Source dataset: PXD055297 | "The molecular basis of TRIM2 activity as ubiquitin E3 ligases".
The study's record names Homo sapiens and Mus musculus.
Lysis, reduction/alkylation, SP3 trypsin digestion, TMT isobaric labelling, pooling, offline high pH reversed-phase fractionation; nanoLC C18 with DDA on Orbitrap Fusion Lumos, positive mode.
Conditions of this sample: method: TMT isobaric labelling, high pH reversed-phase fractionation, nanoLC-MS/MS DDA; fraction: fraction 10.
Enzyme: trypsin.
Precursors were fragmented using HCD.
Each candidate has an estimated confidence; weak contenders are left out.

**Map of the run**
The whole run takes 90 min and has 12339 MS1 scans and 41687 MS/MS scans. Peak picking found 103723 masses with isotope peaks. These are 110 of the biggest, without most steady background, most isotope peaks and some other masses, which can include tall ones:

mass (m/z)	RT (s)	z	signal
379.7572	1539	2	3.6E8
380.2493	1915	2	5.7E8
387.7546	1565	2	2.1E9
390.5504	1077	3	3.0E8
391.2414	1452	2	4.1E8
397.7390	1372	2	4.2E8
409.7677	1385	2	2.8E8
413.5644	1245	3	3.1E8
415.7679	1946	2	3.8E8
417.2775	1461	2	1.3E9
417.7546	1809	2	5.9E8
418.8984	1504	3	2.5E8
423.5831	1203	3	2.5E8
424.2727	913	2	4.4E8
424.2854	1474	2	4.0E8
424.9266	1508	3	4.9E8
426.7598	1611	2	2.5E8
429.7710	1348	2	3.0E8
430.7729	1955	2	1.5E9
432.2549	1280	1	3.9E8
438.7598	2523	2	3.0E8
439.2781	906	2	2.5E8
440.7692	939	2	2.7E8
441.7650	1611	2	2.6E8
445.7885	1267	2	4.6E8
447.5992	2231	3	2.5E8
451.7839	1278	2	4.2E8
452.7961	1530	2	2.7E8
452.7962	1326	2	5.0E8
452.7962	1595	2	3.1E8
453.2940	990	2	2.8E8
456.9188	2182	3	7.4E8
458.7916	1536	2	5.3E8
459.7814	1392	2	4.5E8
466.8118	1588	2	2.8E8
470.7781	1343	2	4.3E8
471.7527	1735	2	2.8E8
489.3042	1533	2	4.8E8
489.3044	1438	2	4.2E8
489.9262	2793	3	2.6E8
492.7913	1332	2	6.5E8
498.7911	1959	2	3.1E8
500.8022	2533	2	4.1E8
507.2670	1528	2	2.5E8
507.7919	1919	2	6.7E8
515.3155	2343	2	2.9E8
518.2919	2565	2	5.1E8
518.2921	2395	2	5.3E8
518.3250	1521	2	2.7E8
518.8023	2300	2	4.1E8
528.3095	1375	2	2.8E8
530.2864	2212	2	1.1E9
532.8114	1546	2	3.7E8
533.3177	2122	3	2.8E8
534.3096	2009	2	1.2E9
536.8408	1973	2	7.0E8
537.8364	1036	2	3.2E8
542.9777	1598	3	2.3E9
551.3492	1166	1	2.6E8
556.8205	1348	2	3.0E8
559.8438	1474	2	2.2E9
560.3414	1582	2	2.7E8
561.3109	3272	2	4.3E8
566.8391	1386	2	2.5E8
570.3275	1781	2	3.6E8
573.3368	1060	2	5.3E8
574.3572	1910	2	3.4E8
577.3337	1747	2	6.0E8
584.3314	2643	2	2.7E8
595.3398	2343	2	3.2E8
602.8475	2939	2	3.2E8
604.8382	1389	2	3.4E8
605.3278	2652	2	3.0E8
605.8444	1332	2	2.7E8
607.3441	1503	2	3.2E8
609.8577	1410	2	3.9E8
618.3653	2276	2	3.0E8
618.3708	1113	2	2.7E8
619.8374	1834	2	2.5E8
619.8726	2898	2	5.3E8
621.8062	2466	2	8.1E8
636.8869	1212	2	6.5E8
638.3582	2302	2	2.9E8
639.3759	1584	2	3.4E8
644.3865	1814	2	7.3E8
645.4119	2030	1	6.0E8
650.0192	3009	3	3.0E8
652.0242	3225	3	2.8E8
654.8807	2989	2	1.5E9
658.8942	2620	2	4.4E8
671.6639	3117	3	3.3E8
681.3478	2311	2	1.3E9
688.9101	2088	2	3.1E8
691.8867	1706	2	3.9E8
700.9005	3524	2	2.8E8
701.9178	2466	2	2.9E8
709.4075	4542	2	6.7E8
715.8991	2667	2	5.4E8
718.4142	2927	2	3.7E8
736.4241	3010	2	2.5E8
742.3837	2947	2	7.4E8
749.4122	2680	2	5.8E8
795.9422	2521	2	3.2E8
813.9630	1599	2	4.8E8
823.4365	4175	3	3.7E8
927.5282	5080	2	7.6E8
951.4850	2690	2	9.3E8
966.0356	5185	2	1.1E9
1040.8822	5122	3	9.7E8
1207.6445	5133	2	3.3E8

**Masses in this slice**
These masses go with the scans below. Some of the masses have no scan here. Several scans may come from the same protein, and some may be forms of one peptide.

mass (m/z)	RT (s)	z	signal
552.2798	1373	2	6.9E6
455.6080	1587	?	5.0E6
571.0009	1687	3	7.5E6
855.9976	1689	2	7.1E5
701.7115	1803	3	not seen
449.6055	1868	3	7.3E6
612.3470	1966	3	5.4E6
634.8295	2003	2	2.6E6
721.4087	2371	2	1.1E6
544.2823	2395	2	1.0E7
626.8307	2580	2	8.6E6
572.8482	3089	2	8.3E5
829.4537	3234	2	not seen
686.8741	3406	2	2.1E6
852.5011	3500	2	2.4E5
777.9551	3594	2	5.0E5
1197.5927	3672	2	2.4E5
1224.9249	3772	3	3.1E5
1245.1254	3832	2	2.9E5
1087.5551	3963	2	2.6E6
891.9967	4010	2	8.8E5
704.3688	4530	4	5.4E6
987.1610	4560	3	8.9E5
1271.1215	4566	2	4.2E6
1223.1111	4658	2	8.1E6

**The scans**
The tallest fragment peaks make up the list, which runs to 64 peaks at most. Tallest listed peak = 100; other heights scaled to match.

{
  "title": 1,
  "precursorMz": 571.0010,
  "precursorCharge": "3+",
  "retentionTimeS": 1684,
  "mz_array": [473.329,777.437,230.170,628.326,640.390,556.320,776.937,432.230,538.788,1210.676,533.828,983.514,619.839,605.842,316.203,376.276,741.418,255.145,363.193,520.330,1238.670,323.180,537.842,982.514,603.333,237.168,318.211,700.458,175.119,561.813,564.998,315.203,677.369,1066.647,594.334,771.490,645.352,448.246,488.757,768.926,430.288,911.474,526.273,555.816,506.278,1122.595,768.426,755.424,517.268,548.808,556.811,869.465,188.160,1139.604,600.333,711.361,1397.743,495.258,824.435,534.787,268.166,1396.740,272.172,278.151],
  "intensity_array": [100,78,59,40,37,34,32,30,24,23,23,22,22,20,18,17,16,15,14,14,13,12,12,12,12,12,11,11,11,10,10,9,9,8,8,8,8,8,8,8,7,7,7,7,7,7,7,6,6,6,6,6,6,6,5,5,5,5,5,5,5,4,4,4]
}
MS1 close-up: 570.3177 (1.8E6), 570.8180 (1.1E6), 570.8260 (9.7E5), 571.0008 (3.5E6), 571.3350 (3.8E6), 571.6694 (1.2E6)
Explained peaks: y1 = 376.276, y2 = 473.329, y2++ = 237.168, y5 = 700.458, y6 = 771.490, y9 = 1066.647, y9++ = 533.828, y11++ = 640.390, b2 = 432.230, b4 = 645.352, b4++ = 323.180, b8++ = 506.278, b9++ = 534.787, b10 = 1139.604, b11 = 1238.670, b11++ = 619.839, b4-NH3 = 628.326, b5-NH3++ = 363.193, b9-NH3++ = 526.273, a11 = 1210.676, prec-H2O+++ = 564.998, internal AVP = 268.166, internal PPTAGA = 495.258, whole tag = 230.170
Proposed peptide: [TMT6plex]-SN[Deamidated]GRPPTAGAVPK[TMT6plex] (99%)

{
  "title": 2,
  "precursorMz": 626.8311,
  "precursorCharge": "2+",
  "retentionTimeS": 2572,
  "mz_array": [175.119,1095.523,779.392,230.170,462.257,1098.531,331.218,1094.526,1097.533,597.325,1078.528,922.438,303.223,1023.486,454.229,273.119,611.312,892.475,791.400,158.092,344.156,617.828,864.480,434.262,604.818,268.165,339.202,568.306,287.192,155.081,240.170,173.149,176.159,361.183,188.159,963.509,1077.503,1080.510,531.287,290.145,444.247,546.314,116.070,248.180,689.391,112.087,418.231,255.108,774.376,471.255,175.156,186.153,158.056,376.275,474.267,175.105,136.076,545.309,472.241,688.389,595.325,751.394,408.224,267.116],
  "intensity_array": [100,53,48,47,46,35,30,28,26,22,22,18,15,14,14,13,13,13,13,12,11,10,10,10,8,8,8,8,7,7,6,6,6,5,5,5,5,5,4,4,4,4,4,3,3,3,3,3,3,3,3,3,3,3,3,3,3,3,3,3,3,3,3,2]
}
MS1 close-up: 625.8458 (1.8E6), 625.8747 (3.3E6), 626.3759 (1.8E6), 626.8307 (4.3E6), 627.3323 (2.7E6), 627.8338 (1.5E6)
Explained peaks: y1 = 175.119, y2 = 290.145, y3 = 361.183, y4 = 474.267, y5 = 531.287, y7 = 791.400, y8 = 922.438, b1 = 331.218, b2 = 462.257, b5 = 779.392, b6 = 892.475, b7 = 963.509, b8 = 1078.528, y1-NH3 = 158.092, y2-NH3 = 273.119, y3-NH3 = 344.156, y6-NH3 = 611.312, y7-NH3 = 774.376, b2-H2O = 444.247, a1 = 303.223, a2 = 434.262, a3 = 597.325, a5 = 751.394, a6 = 864.480, prec-H2O++ = 617.828, internal PG = 155.081, internal PGI = 268.165, internal PGIA = 339.202, internal PGIAD = 454.229, Imm-R-NH3 = 112.087, Imm-Y = 136.076, whole tag = 230.170
Proposed peptide: [TMT6plex]-TMYPGIADR (50%); alternatively [TMT6plex]-TMYPGLADR (50%)

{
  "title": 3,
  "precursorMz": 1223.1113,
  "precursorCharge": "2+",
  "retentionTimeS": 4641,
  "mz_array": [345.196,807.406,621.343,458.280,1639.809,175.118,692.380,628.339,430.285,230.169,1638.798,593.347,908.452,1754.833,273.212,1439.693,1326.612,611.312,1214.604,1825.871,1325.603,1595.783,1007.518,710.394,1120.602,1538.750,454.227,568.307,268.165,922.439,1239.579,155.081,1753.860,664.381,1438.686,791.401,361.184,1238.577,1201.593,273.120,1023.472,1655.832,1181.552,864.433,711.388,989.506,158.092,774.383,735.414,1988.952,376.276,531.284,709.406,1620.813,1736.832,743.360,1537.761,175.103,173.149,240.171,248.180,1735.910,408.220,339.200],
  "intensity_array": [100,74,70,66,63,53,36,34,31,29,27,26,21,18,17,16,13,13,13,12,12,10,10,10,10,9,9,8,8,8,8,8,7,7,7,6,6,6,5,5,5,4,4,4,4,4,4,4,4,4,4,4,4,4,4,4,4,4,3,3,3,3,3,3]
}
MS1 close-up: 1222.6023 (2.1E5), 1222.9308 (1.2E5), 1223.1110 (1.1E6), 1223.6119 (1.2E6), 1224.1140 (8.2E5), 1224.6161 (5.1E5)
Explained peaks: y1 = 175.118, y3 = 361.184, y5 = 531.284, y6 = 628.339, y7 = 791.401, y8 = 922.439, y11 = 1181.552, y12 = 1238.577, y13 = 1325.603, y14 = 1438.686, y15 = 1537.761, y16 = 1638.798, b1 = 345.196, b2 = 458.280, b3 = 621.343, b4 = 692.380, b5 = 807.406, b6 = 908.452, b7 = 1007.518, b8 = 1120.602, y1-NH3 = 158.092, y2-NH3 = 273.120, y6-NH3 = 611.312, y7-NH3 = 774.383, y16-H2O = 1620.813, b7-H2O = 989.506, a2 = 430.285, a3 = 593.347, a4 = 664.381, prec-NH3++ = 1214.604, internal PG = 155.081, internal PGI = 268.165, internal PGIA = 339.200, internal PGIAD = 454.227, whole tag = 230.169, y12 isotope = 1239.579, y13 isotope = 1326.612
Proposed peptide: [TMT6plex]-DLYAN[Deamidated]TVLSGGTTMYPGIADR (50%); alternatively [TMT6plex]-DLYAN[Deamidated]TVLSGGTTMYPGLADR (50%)

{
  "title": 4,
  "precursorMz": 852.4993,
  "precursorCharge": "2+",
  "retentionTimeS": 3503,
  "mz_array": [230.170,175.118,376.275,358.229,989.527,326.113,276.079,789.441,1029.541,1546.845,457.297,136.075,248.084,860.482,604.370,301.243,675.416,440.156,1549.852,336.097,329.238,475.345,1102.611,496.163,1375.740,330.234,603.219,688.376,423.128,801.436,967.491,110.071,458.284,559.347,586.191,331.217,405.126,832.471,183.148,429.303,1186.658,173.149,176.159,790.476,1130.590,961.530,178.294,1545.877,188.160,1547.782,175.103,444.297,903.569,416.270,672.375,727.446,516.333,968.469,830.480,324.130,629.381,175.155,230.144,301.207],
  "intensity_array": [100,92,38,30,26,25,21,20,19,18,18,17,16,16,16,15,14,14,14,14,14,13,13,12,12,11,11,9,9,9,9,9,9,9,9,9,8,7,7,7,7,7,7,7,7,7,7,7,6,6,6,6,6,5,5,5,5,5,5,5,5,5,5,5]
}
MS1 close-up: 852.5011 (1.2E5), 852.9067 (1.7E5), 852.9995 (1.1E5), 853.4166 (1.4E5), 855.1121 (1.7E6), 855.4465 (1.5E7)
Explained peaks: y1 = 376.275, y2 = 475.345, y5 = 790.476, y6 = 903.569, y10++ = 688.376, b1 = 329.238, b2 = 416.270, b5 = 801.436, b7 = 1029.541, b8 = 1130.590, a1 = 301.243, a3 = 516.333, whole tag = 230.170
Proposed peptide: [TMT6plex]-VSQQELDTVVK[TMT6plex] (99%)

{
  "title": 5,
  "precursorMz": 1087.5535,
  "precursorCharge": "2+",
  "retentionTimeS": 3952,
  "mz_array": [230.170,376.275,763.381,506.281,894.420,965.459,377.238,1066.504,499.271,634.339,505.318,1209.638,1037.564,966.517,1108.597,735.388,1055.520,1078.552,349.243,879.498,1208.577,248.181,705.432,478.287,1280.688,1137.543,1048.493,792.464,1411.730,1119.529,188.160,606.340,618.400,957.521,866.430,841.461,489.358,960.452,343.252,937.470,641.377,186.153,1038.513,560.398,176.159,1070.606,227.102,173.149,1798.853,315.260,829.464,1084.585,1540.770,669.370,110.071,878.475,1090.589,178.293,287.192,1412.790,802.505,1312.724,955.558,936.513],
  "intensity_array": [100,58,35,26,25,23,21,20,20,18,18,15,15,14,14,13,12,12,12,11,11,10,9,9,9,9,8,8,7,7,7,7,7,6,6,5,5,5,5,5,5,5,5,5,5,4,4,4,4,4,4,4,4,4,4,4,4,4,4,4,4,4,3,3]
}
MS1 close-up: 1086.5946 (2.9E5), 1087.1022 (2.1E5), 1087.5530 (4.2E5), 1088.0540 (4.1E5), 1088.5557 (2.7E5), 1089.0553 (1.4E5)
Explained peaks: y1 = 376.275, y2 = 505.318, y3 = 618.400, y4 = 705.432, y5 = 792.464, y6 = 879.498, y8 = 1037.564, y9 = 1108.597, y10 = 1209.638, y11 = 1280.688, y12 = 1411.730, y13 = 1540.770, b1 = 377.238, b2 = 506.281, b3 = 634.339, b4 = 763.381, b5 = 894.420, b6 = 965.459, b7 = 1066.504, b8 = 1137.543, b9 = 1208.577, y9-H2O = 1090.589, b7-H2O = 1048.493, b8-H2O = 1119.529, a1 = 349.243, a2 = 478.287, a3 = 606.340, a4 = 735.388, a5 = 866.430, a7 = 1038.513, prec-H2O++ = 1078.552, whole tag = 230.170
Proposed peptide: [TMT6plex]-FEQEMATAASSSSLEK[TMT6plex] (99%)

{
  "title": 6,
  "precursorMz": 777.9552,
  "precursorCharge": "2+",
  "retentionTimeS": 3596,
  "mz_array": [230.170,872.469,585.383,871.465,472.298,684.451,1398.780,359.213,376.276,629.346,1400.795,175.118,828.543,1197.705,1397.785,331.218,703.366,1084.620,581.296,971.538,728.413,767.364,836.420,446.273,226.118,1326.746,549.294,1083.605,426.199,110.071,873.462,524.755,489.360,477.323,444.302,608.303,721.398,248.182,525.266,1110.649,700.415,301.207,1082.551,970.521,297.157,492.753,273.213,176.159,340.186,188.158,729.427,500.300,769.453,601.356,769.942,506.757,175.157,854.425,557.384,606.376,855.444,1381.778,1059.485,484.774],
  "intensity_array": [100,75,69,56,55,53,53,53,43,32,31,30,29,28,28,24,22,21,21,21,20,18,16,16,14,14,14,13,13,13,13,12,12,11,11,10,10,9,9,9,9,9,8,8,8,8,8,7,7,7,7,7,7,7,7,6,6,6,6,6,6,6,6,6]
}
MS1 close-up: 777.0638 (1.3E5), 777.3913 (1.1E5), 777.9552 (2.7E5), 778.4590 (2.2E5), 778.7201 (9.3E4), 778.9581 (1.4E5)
Explained peaks: y1 = 175.118, y4 = 446.273, y8 = 871.465, b1 = 359.213, b2 = 472.298, b3 = 585.383, b4 = 684.451, a1 = 331.218, a2 = 444.302, a3 = 557.384, internal PQA = 297.157, internal PQAE = 426.199, internal PQAEV = 525.266, whole tag = 230.170
Proposed peptide: [TMT6plex]-ELLVPQAEVTAR (99%)

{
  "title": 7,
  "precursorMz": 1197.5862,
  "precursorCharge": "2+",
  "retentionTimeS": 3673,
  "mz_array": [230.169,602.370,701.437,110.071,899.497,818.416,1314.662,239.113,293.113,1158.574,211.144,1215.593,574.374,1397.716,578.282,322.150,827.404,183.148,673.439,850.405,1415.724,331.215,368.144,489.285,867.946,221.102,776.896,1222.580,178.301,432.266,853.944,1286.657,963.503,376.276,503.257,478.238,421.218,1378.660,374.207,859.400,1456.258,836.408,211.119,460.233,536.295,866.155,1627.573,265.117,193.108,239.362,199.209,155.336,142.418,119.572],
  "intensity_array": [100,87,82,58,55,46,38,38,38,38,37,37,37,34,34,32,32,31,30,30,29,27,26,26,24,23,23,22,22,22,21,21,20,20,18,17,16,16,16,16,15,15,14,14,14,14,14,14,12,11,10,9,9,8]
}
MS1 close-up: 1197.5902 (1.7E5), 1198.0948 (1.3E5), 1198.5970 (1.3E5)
Explained peaks: y3 = 368.144, y5 = 578.282, b1 = 331.215, b2 = 432.266, b3 = 489.285, b4 = 602.370, b5 = 701.437, b7 = 963.503, b10 = 1222.580, b12 = 1378.660, b15++ = 859.400, b7-CH4SO = 899.497, b10-CH4SO = 1158.574, b12-CH4SO = 1314.662, b13-CH4SO = 1415.724, b15-H2O++ = 850.405, a4 = 574.374, a5 = 673.439, internal PIY = 374.207, Imm-H = 110.071, whole tag = 230.169
Proposed peptide: [TMT6plex]-TTGIVM[Oxidation]DSGDGVTHTVPIYEG (99%)

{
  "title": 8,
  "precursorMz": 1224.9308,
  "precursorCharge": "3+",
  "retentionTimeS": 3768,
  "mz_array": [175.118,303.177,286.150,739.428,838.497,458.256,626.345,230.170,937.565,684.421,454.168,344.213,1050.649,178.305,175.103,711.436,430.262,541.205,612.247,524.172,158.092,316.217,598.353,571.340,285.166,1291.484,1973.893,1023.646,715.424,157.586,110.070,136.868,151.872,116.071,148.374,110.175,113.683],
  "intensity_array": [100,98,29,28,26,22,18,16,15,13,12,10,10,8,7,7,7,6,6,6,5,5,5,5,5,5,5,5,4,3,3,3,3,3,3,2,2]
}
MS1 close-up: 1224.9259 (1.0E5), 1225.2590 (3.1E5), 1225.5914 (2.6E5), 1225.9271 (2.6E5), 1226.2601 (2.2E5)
Explained peaks: y1 = 175.118, y2 = 303.177, y3 = 454.168, y4 = 541.205, b1 = 344.213, b2 = 458.256, b4 = 626.345, b5 = 739.428, b6 = 838.497, b7 = 937.565, b8 = 1050.649, y1-NH3 = 158.092, y2-H2O = 285.166, y2-NH3 = 286.150, y4-NH3 = 524.172, a1 = 316.217, a2 = 430.262, a4 = 598.353, a5 = 711.436, Imm-H = 110.070, whole tag = 230.170
Proposed peptide: [TMT6plex]-NNPAIVVIGNNGQINYDHQNDGATQALASC[Trioxidation]QR (40%)

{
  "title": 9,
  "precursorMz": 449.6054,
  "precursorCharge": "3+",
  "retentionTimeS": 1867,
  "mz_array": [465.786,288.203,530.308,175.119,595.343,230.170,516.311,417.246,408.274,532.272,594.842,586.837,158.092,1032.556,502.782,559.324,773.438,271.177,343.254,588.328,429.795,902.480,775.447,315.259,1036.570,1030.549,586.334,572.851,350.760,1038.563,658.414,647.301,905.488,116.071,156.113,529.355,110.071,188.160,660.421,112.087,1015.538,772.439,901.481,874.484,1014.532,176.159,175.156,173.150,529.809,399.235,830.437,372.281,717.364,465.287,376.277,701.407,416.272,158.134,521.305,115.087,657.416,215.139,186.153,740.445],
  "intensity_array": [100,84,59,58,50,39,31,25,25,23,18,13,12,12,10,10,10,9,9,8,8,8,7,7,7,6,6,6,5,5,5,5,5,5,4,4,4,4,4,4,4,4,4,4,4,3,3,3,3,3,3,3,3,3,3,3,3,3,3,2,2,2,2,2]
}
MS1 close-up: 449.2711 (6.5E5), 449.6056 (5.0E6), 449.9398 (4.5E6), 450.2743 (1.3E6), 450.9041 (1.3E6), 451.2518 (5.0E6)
Explained peaks: y1 = 175.119, y2 = 288.203, y3 = 417.246, y4 = 532.272, y5 = 647.301, y6++ = 502.782, b1 = 343.254, b2++ = 350.760, b3++ = 408.274, b4++ = 465.786, b5++ = 530.308, y1-NH3 = 158.092, y2-NH3 = 271.177, y3-H2O = 399.235, b5-H2O++ = 521.305, a1 = 315.259, internal K[TMT6plex]DDE = 717.364, Imm-R-NH3 = 112.087, whole tag = 230.170
Proposed peptide: [TMT6plex]-IK[TMT6plex]DDEIR (99%)

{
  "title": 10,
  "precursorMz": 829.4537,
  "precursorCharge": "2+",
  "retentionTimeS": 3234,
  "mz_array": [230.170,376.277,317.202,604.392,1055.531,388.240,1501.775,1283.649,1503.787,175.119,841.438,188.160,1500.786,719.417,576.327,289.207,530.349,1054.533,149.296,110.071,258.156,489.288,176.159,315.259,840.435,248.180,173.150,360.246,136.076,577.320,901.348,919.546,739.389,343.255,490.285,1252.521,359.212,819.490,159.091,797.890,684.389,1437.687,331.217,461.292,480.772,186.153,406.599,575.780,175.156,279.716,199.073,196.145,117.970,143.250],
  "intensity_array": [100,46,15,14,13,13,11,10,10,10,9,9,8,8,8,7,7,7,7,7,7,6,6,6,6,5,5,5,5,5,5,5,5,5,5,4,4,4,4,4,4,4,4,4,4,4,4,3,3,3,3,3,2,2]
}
Explained peaks: y1 = 376.277, y3 = 604.392, y4 = 719.417, y6 = 919.546, b1 = 317.202, b2 = 388.240, b3 = 489.288, b4 = 576.327, b5 = 739.389, b6 = 840.435, b8 = 1054.533, a1 = 289.207, a2 = 360.246, a3 = 461.292, Imm-Y = 136.076, whole tag = 230.170
Proposed peptide: [TMT6plex]-SATSYTVDLDK[TMT6plex] (99%)

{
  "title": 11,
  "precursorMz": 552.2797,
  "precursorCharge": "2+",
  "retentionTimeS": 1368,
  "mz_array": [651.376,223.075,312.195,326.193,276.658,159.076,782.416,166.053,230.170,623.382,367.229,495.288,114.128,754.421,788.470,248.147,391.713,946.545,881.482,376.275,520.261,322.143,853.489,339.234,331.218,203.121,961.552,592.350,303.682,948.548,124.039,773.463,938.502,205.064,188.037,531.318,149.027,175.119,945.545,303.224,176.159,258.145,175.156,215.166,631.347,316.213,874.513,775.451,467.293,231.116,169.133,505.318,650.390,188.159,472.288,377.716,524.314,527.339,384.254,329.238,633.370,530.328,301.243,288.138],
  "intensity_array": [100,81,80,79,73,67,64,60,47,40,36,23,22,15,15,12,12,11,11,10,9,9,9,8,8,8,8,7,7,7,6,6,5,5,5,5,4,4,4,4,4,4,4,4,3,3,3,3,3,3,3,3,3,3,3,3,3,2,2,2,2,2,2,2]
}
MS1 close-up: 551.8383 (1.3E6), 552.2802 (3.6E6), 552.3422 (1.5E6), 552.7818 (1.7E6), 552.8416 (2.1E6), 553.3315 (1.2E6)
Explained peaks: y1 = 166.053, y2 = 223.075, y3 = 322.143, b1 = 367.229, b2 = 495.288, b4 = 651.376, b4++ = 326.193, b5 = 782.416, b5++ = 391.713, b6 = 881.482, b7 = 938.502, y2-CH4SO = 159.076, y2-H2O = 205.064, y3-CH4SO = 258.145, b4-H2O = 633.370, a1 = 339.234, a2 = 467.293, a3 = 524.314, a4 = 623.382, a5 = 754.421, a6 = 853.489, internal VM-CO = 203.121, internal VM = 231.116, internal GVM = 288.138, whole tag = 230.170
Proposed peptide: [TMT6plex]-HQGVMVGM[Oxidation] (99%)

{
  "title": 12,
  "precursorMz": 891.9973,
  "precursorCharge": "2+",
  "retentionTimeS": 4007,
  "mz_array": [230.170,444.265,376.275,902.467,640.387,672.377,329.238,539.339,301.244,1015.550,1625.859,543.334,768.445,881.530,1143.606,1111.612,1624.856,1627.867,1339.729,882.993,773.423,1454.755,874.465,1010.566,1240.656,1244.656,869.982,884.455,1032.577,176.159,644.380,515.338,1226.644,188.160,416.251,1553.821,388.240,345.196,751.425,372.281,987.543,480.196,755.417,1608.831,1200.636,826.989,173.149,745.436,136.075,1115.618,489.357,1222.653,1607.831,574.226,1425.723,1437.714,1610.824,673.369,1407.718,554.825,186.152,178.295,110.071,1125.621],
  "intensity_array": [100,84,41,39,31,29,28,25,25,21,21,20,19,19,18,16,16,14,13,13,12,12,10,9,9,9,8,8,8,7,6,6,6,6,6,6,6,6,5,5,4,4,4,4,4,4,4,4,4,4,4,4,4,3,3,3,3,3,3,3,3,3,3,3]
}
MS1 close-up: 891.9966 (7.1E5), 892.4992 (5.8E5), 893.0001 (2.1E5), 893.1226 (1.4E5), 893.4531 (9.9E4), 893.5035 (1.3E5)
Explained peaks: y1 = 376.275, y2 = 539.339, y3 = 640.387, y4 = 768.445, y5 = 881.530, y6 = 1010.566, y7 = 1111.612, y8 = 1240.656, y9 = 1339.729, y10 = 1454.755, b1 = 329.238, b2 = 444.265, b3 = 543.334, b4 = 672.377, b5 = 773.423, b6 = 902.467, b7 = 1015.550, b8 = 1143.606, b9 = 1244.656, b10 = 1407.718, y4-NH3 = 751.425, y8-H2O = 1222.653, b5-H2O = 755.417, b6-H2O = 884.455, b9-H2O = 1226.644, a1 = 301.244, a3 = 515.338, a4 = 644.380, a8 = 1115.618, prec-H2O++ = 882.993, Imm-Y = 136.075, whole tag = 230.170
Proposed peptide: [TMT6plex]-VDVETELQTYK[TMT6plex] (99%)

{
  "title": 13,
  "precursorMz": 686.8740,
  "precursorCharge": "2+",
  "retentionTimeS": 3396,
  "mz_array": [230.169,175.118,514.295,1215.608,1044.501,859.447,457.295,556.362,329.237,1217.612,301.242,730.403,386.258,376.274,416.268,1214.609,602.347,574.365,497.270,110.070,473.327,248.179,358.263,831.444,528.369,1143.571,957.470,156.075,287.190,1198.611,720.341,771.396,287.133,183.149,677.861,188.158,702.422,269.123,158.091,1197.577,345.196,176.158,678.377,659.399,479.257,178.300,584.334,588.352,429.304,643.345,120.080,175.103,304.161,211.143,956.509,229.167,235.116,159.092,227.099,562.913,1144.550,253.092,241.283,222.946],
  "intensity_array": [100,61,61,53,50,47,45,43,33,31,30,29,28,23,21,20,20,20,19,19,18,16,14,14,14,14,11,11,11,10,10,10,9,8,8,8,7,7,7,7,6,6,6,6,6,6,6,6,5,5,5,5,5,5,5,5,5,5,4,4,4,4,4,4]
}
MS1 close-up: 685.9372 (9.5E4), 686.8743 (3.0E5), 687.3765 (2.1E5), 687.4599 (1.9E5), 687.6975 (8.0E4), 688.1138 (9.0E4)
Explained peaks: y1 = 175.118, y2 = 304.161, y4 = 514.295, y6 = 771.396, y7 = 957.470, y8 = 1044.501, b1 = 329.237, b2 = 416.268, b3 = 602.347, b4 = 730.403, b5 = 859.447, y1-NH3 = 158.091, y2-NH3 = 287.133, y4-NH3 = 497.270, b3-H2O = 584.334, a1 = 301.242, prec-H2O++ = 677.861, internal PL-CO = 183.149, internal PL = 211.143, internal EP = 227.099, Imm-W = 159.092, whole tag = 230.169
Proposed peptide: [TMT6plex]-VSWQEPLER (99%)

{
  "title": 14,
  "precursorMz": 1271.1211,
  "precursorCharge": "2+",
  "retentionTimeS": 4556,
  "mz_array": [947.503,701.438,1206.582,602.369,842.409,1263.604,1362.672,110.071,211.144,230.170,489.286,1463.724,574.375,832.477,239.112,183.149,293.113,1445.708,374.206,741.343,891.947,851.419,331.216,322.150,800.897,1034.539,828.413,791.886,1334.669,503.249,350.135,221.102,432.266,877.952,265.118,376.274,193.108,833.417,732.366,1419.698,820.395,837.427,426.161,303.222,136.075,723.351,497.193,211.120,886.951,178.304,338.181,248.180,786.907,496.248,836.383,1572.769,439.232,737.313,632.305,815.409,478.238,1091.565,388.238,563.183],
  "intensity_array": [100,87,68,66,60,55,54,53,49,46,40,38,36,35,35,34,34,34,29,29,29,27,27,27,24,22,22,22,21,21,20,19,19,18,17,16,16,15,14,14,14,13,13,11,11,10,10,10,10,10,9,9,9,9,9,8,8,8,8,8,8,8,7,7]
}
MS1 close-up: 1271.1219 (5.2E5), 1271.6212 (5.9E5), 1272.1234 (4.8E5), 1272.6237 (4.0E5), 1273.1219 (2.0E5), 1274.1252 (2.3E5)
Relative to scan 7, the neutral mass is about 147.07 Da heavier. Shared peaks include that scan's b1, b2, b3, b4 and b5.
Explained peaks: y6 = 741.343, b1 = 331.216, b2 = 432.266, b3 = 489.286, b4 = 602.369, b5 = 701.438, b6 = 832.477, b7 = 947.503, b8 = 1034.539, b9 = 1091.565, b10 = 1206.582, b11 = 1263.604, b12 = 1362.672, b13 = 1463.724, b14++ = 800.897, b15++ = 851.419, y3-H2O = 350.135, b13-H2O = 1445.708, b14-H2O++ = 791.886, b15-H2O++ = 842.409, b16-H2O++ = 891.947, a1 = 303.222, a4 = 574.375, internal PI-CO = 183.149, internal TH-CO = 211.120, internal PI = 211.144, internal TH-H2O = 221.102, internal TH = 239.112, internal YE-CO = 265.118, internal YE = 293.113, internal VTH = 338.181, internal PIY = 374.206, internal VTHT = 439.232, internal PIYE = 503.249, Imm-H = 110.071, Imm-Y = 136.075, whole tag = 230.170
Proposed peptide: [TMT6plex]-TTGIVMDSGDGVTHTVPIYEGY (99%)

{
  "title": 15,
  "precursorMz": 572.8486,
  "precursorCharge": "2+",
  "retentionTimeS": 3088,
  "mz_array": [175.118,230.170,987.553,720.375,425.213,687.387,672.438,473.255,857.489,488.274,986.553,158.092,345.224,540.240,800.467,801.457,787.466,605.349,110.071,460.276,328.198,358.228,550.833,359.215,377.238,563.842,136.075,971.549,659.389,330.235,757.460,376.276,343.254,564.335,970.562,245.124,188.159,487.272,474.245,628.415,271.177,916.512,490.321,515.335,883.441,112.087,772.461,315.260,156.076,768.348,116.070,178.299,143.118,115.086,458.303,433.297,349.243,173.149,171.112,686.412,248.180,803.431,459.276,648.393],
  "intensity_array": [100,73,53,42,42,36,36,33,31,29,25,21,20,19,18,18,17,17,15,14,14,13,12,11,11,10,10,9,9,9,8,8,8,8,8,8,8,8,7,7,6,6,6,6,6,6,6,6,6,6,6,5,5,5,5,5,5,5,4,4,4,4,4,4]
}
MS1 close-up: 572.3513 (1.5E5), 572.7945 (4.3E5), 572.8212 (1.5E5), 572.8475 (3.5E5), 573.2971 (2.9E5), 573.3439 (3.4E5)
Explained peaks: y1 = 175.118, y3 = 345.224, y4 = 458.303, y6 = 672.438, y7 = 787.466, b1 = 358.228, b2 = 473.255, b4 = 687.387, b5 = 800.467, b6 = 857.489, y1-NH3 = 158.092, y2-NH3 = 271.177, y3-NH3 = 328.198, a1 = 330.235, a4 = 659.389, prec-H2O++ = 563.842, prec-NH3++ = 564.335, Imm-R-NH3 = 112.087, whole tag = 230.170
Proposed peptide: [TMT6plex]-QDTLIGLR (98%)

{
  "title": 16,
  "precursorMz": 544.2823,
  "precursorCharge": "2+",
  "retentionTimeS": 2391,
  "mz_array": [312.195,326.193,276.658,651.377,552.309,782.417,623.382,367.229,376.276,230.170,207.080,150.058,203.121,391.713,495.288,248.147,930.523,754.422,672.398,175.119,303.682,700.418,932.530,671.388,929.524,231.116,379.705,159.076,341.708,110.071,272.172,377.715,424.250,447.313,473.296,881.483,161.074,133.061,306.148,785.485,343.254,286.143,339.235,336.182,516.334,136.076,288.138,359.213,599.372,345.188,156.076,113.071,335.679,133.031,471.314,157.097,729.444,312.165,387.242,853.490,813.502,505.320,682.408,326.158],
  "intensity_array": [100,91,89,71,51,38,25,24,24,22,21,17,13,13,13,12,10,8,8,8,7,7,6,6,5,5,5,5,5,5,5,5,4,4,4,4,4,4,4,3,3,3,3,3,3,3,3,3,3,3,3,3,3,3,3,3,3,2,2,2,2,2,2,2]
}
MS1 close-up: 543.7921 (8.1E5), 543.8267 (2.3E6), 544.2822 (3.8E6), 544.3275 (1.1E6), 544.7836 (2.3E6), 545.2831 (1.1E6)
Relative to scan 11, the neutral mass is about 15.99 Da lighter. Recurring here: scan 11's b1, b2, b4, b4++, b5, b5++ and b6. Shifted by that mass: scan 11's y1 to 150.058, y2 to 207.080, y3 to 306.148.
Explained peaks: y1 = 150.058, y2 = 207.080, y3 = 306.148, b1 = 367.229, b2 = 495.288, b3 = 552.309, b4 = 651.377, b4++ = 326.193, b5 = 782.417, b5++ = 391.713, b6 = 881.483, y3-H2O = 288.138, a1 = 339.235, a4 = 623.382, a5 = 754.422, a6 = 853.490, internal GV = 157.097, internal VM-CO = 203.121, internal VM = 231.116, Imm-H = 110.071, whole tag = 230.170
Proposed peptide: [TMT6plex]-HQGVMVGM (99%)

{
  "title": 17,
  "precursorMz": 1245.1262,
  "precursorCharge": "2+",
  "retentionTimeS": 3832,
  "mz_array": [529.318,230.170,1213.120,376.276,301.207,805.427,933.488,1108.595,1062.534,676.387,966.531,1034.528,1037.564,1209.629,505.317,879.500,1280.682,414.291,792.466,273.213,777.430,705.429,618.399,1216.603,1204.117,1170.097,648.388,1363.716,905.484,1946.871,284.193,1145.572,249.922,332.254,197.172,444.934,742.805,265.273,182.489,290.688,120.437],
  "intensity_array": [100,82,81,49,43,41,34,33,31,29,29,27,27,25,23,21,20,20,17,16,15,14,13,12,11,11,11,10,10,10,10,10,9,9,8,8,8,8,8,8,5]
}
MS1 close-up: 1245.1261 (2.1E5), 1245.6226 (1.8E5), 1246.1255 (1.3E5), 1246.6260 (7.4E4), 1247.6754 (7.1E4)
Compared with scan 5, this peptide measures about 315.15 Da heavier. Recurring here: that scan's y2, y3, y4, y5, y6, y8, y9 and y11.
Explained peaks: y1 = 376.276, y2 = 505.317, y3 = 618.399, y4 = 705.429, y5 = 792.466, y6 = 879.500, y7 = 966.531, y8 = 1037.564, y9 = 1108.595, y11 = 1280.682, b1 = 301.207, b2 = 414.291, b3 = 529.318, b4 = 676.387, b5 = 805.427, b6 = 933.488, b7 = 1062.534, b8-CH4SO = 1145.572, b9-CH4SO = 1216.603, a1 = 273.213, a4 = 648.388, a5 = 777.430, a7 = 1034.528, prec-CH4SO++ = 1213.120, whole tag = 230.170
Proposed peptide: [TMT6plex]-ALDFEQEM[Oxidation]ATAASSSSLEK[TMT6plex] (99%)

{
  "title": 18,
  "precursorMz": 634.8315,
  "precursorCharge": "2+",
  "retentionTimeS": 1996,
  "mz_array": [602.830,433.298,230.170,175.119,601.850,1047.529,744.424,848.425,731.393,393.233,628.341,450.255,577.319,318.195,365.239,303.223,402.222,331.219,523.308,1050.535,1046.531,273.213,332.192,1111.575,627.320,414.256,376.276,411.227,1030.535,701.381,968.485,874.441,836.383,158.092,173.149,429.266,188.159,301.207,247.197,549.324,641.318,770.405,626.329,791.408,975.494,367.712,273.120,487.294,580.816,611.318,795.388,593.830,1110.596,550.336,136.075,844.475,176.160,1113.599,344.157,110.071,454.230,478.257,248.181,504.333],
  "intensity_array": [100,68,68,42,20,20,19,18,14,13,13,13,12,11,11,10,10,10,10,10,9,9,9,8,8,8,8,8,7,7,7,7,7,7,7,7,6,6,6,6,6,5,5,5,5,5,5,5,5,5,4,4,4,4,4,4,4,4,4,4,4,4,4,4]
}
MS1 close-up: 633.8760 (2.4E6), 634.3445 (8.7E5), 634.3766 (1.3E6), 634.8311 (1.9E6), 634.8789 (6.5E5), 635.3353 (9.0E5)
Explained peaks: y1 = 175.119, y6 = 628.341, y7 = 791.408, b1 = 331.219, b2 = 478.257, b3 = 641.318, b5 = 795.388, y1-NH3 = 158.092, y2-NH3 = 273.120, y3-NH3 = 344.157, y6-NH3 = 611.318, y8-CH4SO = 874.441, b2-CH4SO = 414.256, b3-CH4SO = 577.319, b5-CH4SO = 731.393, b6-CH4SO = 844.475, a1 = 303.223, a2 = 450.255, prec-CH4SO++ = 602.830, Imm-Y = 136.075, whole tag = 230.170
Proposed peptide: [TMT6plex]-TM[Oxidation]YPGIADR (45%); alternatively [TMT6plex]-TM[Oxidation]YPGLADR (45%)

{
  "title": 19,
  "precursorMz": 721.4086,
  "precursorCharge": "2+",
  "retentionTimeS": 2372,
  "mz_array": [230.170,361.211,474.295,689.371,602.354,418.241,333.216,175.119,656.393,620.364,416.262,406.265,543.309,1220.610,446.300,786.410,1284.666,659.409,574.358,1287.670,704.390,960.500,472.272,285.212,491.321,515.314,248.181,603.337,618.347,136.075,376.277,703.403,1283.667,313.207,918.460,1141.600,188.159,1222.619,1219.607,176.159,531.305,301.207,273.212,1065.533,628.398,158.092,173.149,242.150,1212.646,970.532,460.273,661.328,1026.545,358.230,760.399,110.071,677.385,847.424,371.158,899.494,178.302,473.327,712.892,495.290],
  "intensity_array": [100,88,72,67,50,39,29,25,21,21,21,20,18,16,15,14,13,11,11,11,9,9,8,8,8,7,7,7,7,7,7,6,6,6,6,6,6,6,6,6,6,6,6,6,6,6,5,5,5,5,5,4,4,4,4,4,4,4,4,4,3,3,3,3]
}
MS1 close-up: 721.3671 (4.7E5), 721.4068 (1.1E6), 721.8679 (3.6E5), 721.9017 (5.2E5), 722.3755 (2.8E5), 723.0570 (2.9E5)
Explained peaks: y1 = 175.119, y3 = 416.262, y7 = 786.410, y8 = 899.494, y9 = 970.532, y11 = 1141.600, b1 = 301.207, b2 = 358.230, b3 = 472.272, b4 = 543.309, b5 = 656.393, b9 = 1026.545, y1-NH3 = 158.092, a1 = 273.212, a4 = 515.314, a5 = 628.398, prec-NH3++ = 712.892, internal PSAD = 371.158, whole tag = 230.170
Proposed peptide: [TMT6plex]-AGNAIPSADQIR (90%)

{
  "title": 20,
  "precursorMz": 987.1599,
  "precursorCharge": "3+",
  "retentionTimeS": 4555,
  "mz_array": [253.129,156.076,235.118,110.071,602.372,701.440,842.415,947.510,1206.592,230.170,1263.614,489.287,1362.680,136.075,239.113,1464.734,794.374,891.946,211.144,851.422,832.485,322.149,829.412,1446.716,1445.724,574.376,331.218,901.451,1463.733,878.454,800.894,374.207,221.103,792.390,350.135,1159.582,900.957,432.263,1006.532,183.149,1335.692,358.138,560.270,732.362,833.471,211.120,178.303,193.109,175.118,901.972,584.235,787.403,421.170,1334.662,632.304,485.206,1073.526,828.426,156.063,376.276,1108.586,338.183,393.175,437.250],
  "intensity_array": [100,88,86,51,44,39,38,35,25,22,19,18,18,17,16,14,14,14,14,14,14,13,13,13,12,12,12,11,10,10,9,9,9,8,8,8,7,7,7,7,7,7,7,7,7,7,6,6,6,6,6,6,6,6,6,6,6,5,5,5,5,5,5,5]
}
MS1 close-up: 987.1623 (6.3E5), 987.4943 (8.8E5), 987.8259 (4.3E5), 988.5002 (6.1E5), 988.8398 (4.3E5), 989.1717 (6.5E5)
Compared with scan 14, this peptide measures about 418.23 Da heavier. The peaks in common include that scan's b6, b7, b10, b11, b12, b13, b14++ and b15++. Moved by the same mass: scan 14's y6 to 1159.582 (y10 here).
Explained peaks: y1 = 156.076, y2 = 253.129, y4 = 437.250, y10 = 1159.582, b1 = 331.218, b2 = 432.263, b3 = 489.287, b4 = 602.372, b5 = 701.440, b6 = 832.485, b7 = 947.510, b10 = 1206.592, b11 = 1263.614, b12 = 1362.680, b13 = 1463.733, b14++ = 800.894, b15++ = 851.422, b16++ = 900.957, y2-H2O = 235.118, b13-H2O = 1445.724, b15-H2O++ = 842.415, b16-H2O++ = 891.946, a4 = 574.376, internal PI-CO = 183.149, internal TH-CO = 211.120, internal PI = 211.144, internal TH-H2O = 221.103, internal TH = 239.113, internal VTH = 338.183, internal YEG = 350.135, internal PIY = 374.207, internal EGYA = 421.170, internal PIYEG = 560.270, Imm-H = 110.071, Imm-Y = 136.075, whole tag = 230.170, b16++ isotope = 901.451, b13-H2O isotope = 1446.716, b13 isotope = 1464.734
Proposed peptide: [TMT6plex]-TTGIVMDSGDGVTHTVPIYEGYALPH (99%)

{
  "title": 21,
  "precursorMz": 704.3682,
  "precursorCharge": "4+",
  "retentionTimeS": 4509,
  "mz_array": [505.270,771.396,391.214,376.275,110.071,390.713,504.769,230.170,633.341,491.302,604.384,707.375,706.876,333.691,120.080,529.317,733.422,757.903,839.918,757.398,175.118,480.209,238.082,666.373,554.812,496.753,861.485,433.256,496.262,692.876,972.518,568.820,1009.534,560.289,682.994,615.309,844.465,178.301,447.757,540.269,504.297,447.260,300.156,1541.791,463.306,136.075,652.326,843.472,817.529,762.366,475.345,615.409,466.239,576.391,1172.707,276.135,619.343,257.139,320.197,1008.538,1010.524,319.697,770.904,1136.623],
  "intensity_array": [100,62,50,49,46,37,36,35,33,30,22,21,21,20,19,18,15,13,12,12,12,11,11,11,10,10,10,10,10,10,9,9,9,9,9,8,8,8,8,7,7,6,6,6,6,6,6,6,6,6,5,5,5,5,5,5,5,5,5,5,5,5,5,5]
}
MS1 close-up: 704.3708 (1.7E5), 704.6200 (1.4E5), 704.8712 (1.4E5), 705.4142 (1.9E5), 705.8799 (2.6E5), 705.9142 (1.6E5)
Explained peaks: y1 = 376.275, y2 = 491.302, y3 = 604.384, y4 = 733.422, y5 = 861.485, b4++ = 504.297, b5 = 1136.623, b5++ = 568.820, b6++ = 633.341, b7++ = 706.876, b8 = 1541.791, b8++ = 771.396, b9++ = 839.918, b9+++ = 560.289, y5-H2O = 843.472, y5-NH3 = 844.465, y6-NH3 = 972.518, Imm-H = 110.071, Imm-F = 120.080, Imm-Y = 136.075, whole tag = 230.170, b7++ isotope = 707.375
Proposed peptide: [TMT6plex]-EK[TMT6plex]YQEEFEHFQQELDK[TMT6plex] (99%)

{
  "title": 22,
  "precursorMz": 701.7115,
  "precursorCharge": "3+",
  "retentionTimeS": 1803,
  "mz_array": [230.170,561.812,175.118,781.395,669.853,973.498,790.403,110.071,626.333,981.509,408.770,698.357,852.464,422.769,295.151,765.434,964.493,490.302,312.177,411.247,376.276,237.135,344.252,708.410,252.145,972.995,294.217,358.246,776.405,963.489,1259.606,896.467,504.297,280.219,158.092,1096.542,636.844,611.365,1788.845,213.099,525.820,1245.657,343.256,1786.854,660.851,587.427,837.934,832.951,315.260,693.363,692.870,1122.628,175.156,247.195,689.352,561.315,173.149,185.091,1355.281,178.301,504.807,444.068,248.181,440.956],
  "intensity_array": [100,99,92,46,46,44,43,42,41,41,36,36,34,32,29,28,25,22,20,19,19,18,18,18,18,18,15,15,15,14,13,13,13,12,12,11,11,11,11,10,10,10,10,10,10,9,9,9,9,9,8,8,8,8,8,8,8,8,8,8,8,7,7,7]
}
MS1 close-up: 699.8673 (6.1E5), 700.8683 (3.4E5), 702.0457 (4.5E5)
Explained peaks: y1 = 175.118, y2 = 312.177, y3 = 411.247, y5 = 611.365, y6 = 708.410, y7 = 765.434, y8 = 852.464, y9 = 981.509, y10 = 1096.542, y11 = 1259.606, b1 = 587.427, b1++ = 294.217, b2++ = 358.246, b3++ = 422.769, b4++ = 504.297, b5 = 1122.628, b5++ = 561.812, b6++ = 626.333, b7++ = 669.853, b8++ = 698.357, b10++ = 790.403, b12++ = 896.467, y1-NH3 = 158.092, y2-NH3 = 295.151, y9-H2O = 963.489, y9-NH3 = 964.493, b7-H2O++ = 660.851, b8-H2O++ = 689.352, b10-H2O++ = 781.395, b11-H2O++ = 837.934, internal PS = 185.091, internal VH = 237.135, Imm-H = 110.071, whole tag = 230.170
Proposed peptide: [TMT6plex]-K[TMT6plex]QEYDESGPSIVHR (99%)

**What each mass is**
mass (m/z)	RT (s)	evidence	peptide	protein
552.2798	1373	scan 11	[TMT6plex]-HQGVMVGM[Oxidation]	Actb (or a close relative)
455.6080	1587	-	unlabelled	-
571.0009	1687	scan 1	[TMT6plex]-SN[Deamidated]GRPPTAGAVPK[TMT6plex]	Tmem63b
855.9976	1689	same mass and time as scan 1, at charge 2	[TMT6plex]-SN[Deamidated]GRPPTAGAVPK[TMT6plex]	Tmem63b
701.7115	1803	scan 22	[TMT6plex]-K[TMT6plex]QEYDESGPSIVHR	Actb (or a close relative)
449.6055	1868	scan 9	[TMT6plex]-IK[TMT6plex]DDEIR	Tmem63b
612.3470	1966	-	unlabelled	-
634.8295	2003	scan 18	[TMT6plex]-TM[Oxidation]YPGIADR (I or L uncertain)	Actb (or a close relative)
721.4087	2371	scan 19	[TMT6plex]-AGNAIPSADQIR	Lman1
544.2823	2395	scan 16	[TMT6plex]-HQGVMVGM	Actb (or a close relative)
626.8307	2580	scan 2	[TMT6plex]-TMYPGIADR (I or L uncertain)	Actb (or a close relative)
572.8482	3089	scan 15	[TMT6plex]-QDTLIGLR	Rufy2
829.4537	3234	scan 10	[TMT6plex]-SATSYTVDLDK[TMT6plex]	Sdk1
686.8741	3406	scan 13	[TMT6plex]-VSWQEPLER	Sdk1
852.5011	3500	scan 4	[TMT6plex]-VSQQELDTVVK[TMT6plex]	Lman1
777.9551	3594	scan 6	[TMT6plex]-ELLVPQAEVTAR	Sdk1
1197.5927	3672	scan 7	[TMT6plex]-TTGIVM[Oxidation]DSGDGVTHTVPIYEG	Actb (or a close relative)
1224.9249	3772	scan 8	[TMT6plex]-NNPAIVVIGNNGQINYDHQNDGATQALASC[Trioxidation]QR (only a guess)	Lman1, if the peptide is right
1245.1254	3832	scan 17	[TMT6plex]-ALDFEQEM[Oxidation]ATAASSSSLEK[TMT6plex]	Actb (or a close relative)
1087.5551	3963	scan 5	[TMT6plex]-FEQEMATAASSSSLEK[TMT6plex]	Actb (or a close relative)
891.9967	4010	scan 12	[TMT6plex]-VDVETELQTYK[TMT6plex]	Rufy2
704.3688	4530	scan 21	[TMT6plex]-EK[TMT6plex]YQEEFEHFQQELDK[TMT6plex]	Lman1
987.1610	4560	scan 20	[TMT6plex]-TTGIVMDSGDGVTHTVPIYEGYALPH	Actb (or a close relative)
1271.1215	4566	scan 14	[TMT6plex]-TTGIVMDSGDGVTHTVPIYEGY	Actb (or a close relative)
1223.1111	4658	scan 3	[TMT6plex]-DLYAN[Deamidated]TVLSGGTTMYPGIADR (I or L uncertain)	Actb (or a close relative)

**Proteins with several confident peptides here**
- Scans 1 and 9: 2 peptides of Mechanosensitive cation channel TMEM63B (Tmem63b, Q3TWI9). These scans cover residues 135-141 and 755-767 of its 832 residues.
- Scans 2, 3, 5, 7, 11, 14, 16, 17, 18, 20 and 22: 9 peptides of Actin, cytoplasmic 1 (Actb, P60710). These scans cover residues 40-47, 148-173, 220-238, 292-312 and 359-372 of its 375 residues. Each could also come from a close relative.
- Scans 4, 19 and 21: 3 peptides of Protein ERGIC-53 (Lman1, Q9D0F3). These scans cover residues 78-89, 295-310 and 392-402 of its 517 residues. Scan 8 may belong here too.
- Scans 6, 10 and 13: 3 peptides of Protein sidekick-1 (Sdk1, Q3UH53). These scans cover residues 972-980, 1464-1475 and 1939-1949 of its 2193 residues.
- Scans 12 and 15: 2 peptides of RUN and FYVE domain-containing protein 2 (Rufy2, Q8R4C2). These scans cover residues 278-288 and 344-351 of its 606 residues.